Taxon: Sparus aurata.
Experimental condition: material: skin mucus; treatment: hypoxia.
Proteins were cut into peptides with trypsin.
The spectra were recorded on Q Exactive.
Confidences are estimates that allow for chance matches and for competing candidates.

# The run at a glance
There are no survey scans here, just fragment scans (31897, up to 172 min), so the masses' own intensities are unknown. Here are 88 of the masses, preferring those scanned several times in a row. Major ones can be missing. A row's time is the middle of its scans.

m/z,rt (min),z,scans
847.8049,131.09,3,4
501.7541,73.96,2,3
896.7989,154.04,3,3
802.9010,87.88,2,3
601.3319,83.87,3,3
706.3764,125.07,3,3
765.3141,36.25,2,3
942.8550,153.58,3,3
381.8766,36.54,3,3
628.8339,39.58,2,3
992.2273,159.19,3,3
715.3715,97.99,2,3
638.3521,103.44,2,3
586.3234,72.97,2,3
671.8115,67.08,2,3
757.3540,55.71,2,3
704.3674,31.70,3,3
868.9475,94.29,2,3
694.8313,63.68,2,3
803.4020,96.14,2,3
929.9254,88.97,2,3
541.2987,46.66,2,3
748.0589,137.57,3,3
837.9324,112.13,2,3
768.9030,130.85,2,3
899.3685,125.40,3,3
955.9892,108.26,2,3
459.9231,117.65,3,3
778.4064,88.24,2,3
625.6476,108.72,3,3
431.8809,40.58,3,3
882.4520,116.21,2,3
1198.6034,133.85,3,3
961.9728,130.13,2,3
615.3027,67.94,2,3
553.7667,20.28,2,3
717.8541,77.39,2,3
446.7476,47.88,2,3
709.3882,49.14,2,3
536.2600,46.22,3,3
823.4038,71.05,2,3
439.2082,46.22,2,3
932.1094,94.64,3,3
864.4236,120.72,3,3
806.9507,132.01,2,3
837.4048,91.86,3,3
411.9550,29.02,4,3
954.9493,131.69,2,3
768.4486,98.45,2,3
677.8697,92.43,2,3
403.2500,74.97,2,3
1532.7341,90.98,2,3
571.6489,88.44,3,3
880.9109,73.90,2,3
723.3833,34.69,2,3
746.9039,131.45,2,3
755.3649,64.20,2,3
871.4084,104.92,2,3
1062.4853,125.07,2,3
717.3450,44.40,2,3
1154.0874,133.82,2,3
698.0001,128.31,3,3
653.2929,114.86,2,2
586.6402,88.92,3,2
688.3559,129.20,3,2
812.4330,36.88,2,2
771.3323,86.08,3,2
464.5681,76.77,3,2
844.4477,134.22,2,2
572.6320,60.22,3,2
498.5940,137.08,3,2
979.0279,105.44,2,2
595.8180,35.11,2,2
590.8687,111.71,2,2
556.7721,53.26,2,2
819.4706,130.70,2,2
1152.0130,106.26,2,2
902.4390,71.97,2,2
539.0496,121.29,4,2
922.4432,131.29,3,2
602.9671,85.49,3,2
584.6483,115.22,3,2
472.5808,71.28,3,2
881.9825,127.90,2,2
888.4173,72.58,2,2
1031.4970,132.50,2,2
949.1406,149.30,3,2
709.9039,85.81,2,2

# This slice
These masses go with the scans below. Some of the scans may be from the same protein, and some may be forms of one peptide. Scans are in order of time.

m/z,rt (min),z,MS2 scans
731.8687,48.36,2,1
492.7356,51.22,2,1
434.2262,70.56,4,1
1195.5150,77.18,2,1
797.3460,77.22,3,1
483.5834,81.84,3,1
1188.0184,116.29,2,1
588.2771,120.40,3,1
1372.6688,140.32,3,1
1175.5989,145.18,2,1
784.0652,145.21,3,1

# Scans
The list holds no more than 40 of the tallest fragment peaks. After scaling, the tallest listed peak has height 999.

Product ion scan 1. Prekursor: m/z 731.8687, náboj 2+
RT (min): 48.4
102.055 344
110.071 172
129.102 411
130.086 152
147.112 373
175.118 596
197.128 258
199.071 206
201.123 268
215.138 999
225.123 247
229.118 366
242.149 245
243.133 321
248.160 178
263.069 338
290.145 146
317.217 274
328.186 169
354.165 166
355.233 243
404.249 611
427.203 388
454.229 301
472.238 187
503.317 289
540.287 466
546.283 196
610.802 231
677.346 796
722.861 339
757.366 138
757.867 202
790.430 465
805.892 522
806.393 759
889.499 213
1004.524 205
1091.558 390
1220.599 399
Assignments: 175.118 [y1] | 290.145 [y2] | 427.203 [y3] | 540.287 [y4] | 677.346 [y5] | 790.430 [y6] | 889.499 [y7] | 1004.524 [y8] | 1091.558 [y9] | 546.283 [y9²⁺] | 1220.599 [y10] | 610.802 [y10²⁺] | 243.133 [b2] | 225.123 [b2-H2O] | 354.165 [b3-H2O] | 102.055 [a1] | 215.138 [a2] | 722.861 [precursor-H2O²⁺] | 328.186 [int. DVI] | 110.071 [imm(H)]
What it could be:
  EIESDVIHLHDR (confidence 0.99)

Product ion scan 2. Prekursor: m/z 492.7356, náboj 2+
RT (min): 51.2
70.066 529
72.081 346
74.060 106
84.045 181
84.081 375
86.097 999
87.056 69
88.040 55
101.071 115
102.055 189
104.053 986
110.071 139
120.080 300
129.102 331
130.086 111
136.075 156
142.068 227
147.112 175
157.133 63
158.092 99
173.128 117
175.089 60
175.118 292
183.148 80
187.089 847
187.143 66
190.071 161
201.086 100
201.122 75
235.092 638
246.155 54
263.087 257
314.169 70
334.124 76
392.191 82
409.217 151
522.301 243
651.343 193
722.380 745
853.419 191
Assignments: 175.118 [y1] | 246.155 [y2] | 409.217 [y3] | 522.301 [y4] | 651.343 [y5] | 722.380 [y6] | 853.419 [y7] | 263.087 [b2] | 334.124 [b3] | 158.092 [y1-NH3] | 392.191 [y3-NH3] | 235.092 [a2] | 201.086 [int. AE] | 314.169 [int. AEI] | 84.045 [imm(E-H2O)] | 86.097 [imm(L/I)] | 102.055 [imm(E)] | 104.053 [imm(M)] | 136.075 [imm(Y)]
What it could be:
  MMAEIYAR (confidence 0.99)

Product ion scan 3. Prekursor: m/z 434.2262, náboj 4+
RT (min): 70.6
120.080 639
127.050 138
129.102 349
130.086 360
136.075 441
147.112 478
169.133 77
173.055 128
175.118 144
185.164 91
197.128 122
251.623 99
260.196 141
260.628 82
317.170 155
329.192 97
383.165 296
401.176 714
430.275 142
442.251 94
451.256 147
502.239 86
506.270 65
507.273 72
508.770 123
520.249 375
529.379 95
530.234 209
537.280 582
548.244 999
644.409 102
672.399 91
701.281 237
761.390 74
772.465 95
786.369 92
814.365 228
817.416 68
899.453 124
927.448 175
Assignments: 147.112 [y1] | 260.196 [y2] | 529.379 [y4] | 644.409 [y5] | 772.465 [y6] | 451.256 [y7²⁺] | 508.770 [y8²⁺] | 537.280 [y9²⁺] | 401.176 [b3] | 548.244 [b4] | 129.102 [y1-H2O] | 130.086 [y1-NH3] | 442.251 [y7-H2O²⁺] | 383.165 [b3-H2O] | 530.234 [b4-H2O] | 520.249 [a4] | 173.055 [int. GD] | 120.080 [imm(F)]
What it could be:
  ERDFLGDEQDRIIK (confidence 0.99)

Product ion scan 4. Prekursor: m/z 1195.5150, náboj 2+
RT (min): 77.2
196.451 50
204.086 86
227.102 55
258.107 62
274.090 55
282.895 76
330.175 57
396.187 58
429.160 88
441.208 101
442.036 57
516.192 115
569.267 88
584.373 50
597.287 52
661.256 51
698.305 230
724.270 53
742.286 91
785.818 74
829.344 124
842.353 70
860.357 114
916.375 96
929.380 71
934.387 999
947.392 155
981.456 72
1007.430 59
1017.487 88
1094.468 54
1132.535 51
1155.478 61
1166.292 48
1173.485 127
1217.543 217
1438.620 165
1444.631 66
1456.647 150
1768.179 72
Assignments: 934.387 [y9] | 1217.543 [y12] | 860.357 [b9] | 947.392 [b10] | 1173.485 [b12] | 1456.647 [b15] | 661.256 [y6-H2O] | 916.375 [y9-H2O] | 842.353 [b9-H2O] | 929.380 [b10-H2O] | 1155.478 [b12-H2O] | 1438.620 [b15-H2O] | 227.102 [int. PE] | 258.107 [int. QE] | 429.160 [int. PSDE] | 441.208 [int. PASGQ] | 516.192 [int. PSDES] | 569.267 [int. PASGQQ]
What it could be:
  SGISSPSDESPEPSVPASGQQEMS (confidence 0.60)

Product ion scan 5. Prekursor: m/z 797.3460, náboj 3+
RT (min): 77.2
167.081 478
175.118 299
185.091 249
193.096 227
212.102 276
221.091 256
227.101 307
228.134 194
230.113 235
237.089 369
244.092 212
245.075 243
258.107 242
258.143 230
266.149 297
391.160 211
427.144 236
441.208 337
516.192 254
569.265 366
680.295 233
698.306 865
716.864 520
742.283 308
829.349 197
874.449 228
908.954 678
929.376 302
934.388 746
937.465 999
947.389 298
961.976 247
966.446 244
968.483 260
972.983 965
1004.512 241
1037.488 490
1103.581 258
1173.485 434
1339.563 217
Assignments: 237.089 [y2] | 934.388 [y9] | 258.143 [b3] | 947.389 [b10] | 1173.485 [b12] | 929.376 [b10-H2O] | 1339.563 [b14-H2O]
What it could be:
  SGISSPSDESPEPSVPASGQQEMS (confidence 0.60)

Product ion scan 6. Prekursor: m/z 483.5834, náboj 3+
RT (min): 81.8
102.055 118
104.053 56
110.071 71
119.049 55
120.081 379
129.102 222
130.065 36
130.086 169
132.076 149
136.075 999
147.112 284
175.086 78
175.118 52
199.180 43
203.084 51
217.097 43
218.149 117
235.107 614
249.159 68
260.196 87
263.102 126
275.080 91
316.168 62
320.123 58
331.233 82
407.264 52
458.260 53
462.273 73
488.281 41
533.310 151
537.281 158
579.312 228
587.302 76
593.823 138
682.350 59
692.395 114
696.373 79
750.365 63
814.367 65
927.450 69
Compared with scan 3, this peptide measures about 285.15 Da lighter. Recurring here: scan 3's y1, y2 and y9²⁺. Shifted by that mass: that scan's b4 to 263.102 (b2 here).
Assignments: 147.112 [y1] | 260.196 [y2] | 537.281 [y9²⁺] | 593.823 [y10²⁺] | 263.102 [b2] | 129.102 [y1-H2O] | 130.086 [y1-NH3] | 235.107 [a2] | 102.055 [imm(E)] | 120.081 [imm(F)]
What it could be:
  DFLGDEQDRIIK (confidence 0.90)

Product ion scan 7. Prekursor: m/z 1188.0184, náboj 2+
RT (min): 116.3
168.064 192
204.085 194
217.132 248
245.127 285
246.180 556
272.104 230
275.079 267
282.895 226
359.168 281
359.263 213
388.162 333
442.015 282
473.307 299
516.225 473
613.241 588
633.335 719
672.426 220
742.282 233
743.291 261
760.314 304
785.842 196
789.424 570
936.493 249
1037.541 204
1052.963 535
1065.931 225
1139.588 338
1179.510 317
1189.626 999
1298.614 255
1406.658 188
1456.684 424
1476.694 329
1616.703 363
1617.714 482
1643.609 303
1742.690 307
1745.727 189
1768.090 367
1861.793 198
Assignments: 246.180 [y2] | 359.263 [y3] | 473.307 [y4] | 633.335 [y5] | 789.424 [y7] | 936.493 [y8] | 1037.541 [y9] | 1298.614 [y11] | 1456.684 [y13] | 1616.703 [y14] | 272.104 [b2] | 516.225 [b4] | 1643.609 [b14] | 1742.690 [b15] | 613.241 [b5-NH3] | 742.282 [b6-NH3] | 217.132 [int. PF-CO] | 245.127 [int. PF] | 275.079 [int. C[+57.0215]N] | 359.168 [int. PFN] | 388.162 [int. C[+57.0215]NI] | 1617.714 [y14+i]
What it could be:
  C[+39.9949]KPFNEC[+57.0215]GTC[+57.0215]TTFGVC[+57.0215]NIVK (confidence 0.75)

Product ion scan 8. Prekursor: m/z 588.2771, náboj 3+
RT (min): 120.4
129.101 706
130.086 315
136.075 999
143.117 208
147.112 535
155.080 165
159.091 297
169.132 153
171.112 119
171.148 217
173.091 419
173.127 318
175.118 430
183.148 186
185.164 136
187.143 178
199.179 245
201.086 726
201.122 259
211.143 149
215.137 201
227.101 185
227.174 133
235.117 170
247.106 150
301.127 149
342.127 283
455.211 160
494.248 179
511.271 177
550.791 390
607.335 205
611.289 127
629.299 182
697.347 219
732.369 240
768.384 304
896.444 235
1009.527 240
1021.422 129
Assignments: 147.112 [y1] | 1021.422 [y8] | 301.127 [b2] | 629.299 [b5] | 129.101 [y1-H2O] | 130.086 [y1-NH3] | 611.289 [b5-H2O] | 136.075 [imm(Y)]
What it could be:
  HYLNTLYEYMNSSK (confidence 0.90)

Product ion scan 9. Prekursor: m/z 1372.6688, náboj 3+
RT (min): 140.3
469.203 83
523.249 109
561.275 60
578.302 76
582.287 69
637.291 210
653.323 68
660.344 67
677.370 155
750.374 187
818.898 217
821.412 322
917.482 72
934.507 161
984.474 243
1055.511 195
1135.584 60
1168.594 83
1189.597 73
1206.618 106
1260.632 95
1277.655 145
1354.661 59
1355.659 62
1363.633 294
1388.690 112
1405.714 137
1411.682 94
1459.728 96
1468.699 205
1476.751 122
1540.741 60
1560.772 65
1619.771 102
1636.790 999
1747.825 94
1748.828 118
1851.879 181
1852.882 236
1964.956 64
Assignments: none
What it could be: unidentified

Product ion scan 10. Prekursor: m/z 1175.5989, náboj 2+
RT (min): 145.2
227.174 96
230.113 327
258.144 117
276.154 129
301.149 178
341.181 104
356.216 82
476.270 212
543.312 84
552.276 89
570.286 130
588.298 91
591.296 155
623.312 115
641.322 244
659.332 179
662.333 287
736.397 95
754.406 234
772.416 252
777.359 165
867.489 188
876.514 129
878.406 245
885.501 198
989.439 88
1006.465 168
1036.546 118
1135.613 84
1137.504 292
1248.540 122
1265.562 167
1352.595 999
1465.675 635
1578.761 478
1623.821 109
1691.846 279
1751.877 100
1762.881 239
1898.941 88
Assignments: 276.154 [y2] | 476.270 [y4] | 591.296 [y5] | 662.333 [y6] | 777.359 [y7] | 878.406 [y8] | 1006.465 [y9] | 1137.504 [y10] | 1265.562 [y11] | 1352.595 [y12] | 1465.675 [y13] | 1578.761 [y14] | 1691.846 [y15] | 1762.881 [y16] | 230.113 [b2] | 301.149 [b3] | 588.298 [b6] | 659.332 [b7] | 772.416 [b8] | 885.501 [b9] | 258.144 [y2-H2O] | 989.439 [y9-NH3] | 1248.540 [y11-NH3] | 570.286 [b6-H2O] | 641.322 [b7-H2O] | 754.406 [b8-H2O] | 867.489 [b9-H2O] | 227.174 [int. LL]
What it could be:
  TQASSLALLISQMQTDADTVEK (confidence 0.99)

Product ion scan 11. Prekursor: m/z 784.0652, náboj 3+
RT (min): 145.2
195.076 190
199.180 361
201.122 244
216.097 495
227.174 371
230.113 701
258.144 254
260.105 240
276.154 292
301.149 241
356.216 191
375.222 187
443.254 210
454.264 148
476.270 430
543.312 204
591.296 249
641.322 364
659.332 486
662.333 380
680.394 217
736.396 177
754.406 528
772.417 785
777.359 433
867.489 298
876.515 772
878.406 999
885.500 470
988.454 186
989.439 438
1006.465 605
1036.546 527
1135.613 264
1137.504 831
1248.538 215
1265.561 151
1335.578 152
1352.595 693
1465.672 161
Same neutral mass as scan 10, at another charge and at about the same time. Recurring here: that scan's y6, y7, y8, y9, y10, y11, y12 and y13.
Assignments: 276.154 [y2] | 375.222 [y3] | 476.270 [y4] | 591.296 [y5] | 662.333 [y6] | 777.359 [y7] | 878.406 [y8] | 1006.465 [y9] | 1137.504 [y10] | 1265.561 [y11] | 1352.595 [y12] | 1465.672 [y13] | 230.113 [b2] | 301.149 [b3] | 659.332 [b7] | 772.417 [b8] | 885.500 [b9] | 258.144 [y2-H2O] | 988.454 [y9-H2O] | 989.439 [y9-NH3] | 1248.538 [y11-NH3] | 1335.578 [y12-NH3] | 641.322 [b7-H2O] | 754.406 [b8-H2O] | 867.489 [b9-H2O] | 199.180 [int. LL-CO] | 201.122 [int. SL] | 216.097 [int. SQ] | 227.174 [int. LL] | 260.105 [int. QM]
What it could be:
  TQASSLALLISQMQTDADTVEK (confidence 0.99)

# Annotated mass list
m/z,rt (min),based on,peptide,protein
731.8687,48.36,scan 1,EIESDVIHLHDR,evpla
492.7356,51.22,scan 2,MMAEIYAR,CTSZ
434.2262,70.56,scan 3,ERDFLGDEQDRIIK,evpla
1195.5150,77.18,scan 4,SGISSPSDESPEPSVPASGQQEMS (uncertain),"FNTA, if the peptide is right"
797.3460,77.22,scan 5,SGISSPSDESPEPSVPASGQQEMS (uncertain),"FNTA, if the peptide is right"
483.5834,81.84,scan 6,DFLGDEQDRIIK,evpla
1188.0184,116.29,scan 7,C[+39.9949]KPFNEC[+57.0215]GTC[+57.0215]TTFGVC[+57.0215]NIVK (uncertain),"CTSZ, if the peptide is right"
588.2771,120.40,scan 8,HYLNTLYEYMNSSK,evpla
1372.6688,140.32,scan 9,unknown,-
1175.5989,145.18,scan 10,TQASSLALLISQMQTDADTVEK,evpla
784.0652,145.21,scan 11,TQASSLALLISQMQTDADTVEK,evpla

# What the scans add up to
- Scans 1, 3, 6, 8, 10 and 11: 5 peptides of Envoplakin a (evpla, A0A671YGU6). These scans cover residues 19-40, 99-110, 210-223 and 225-238 of its 1991 residues.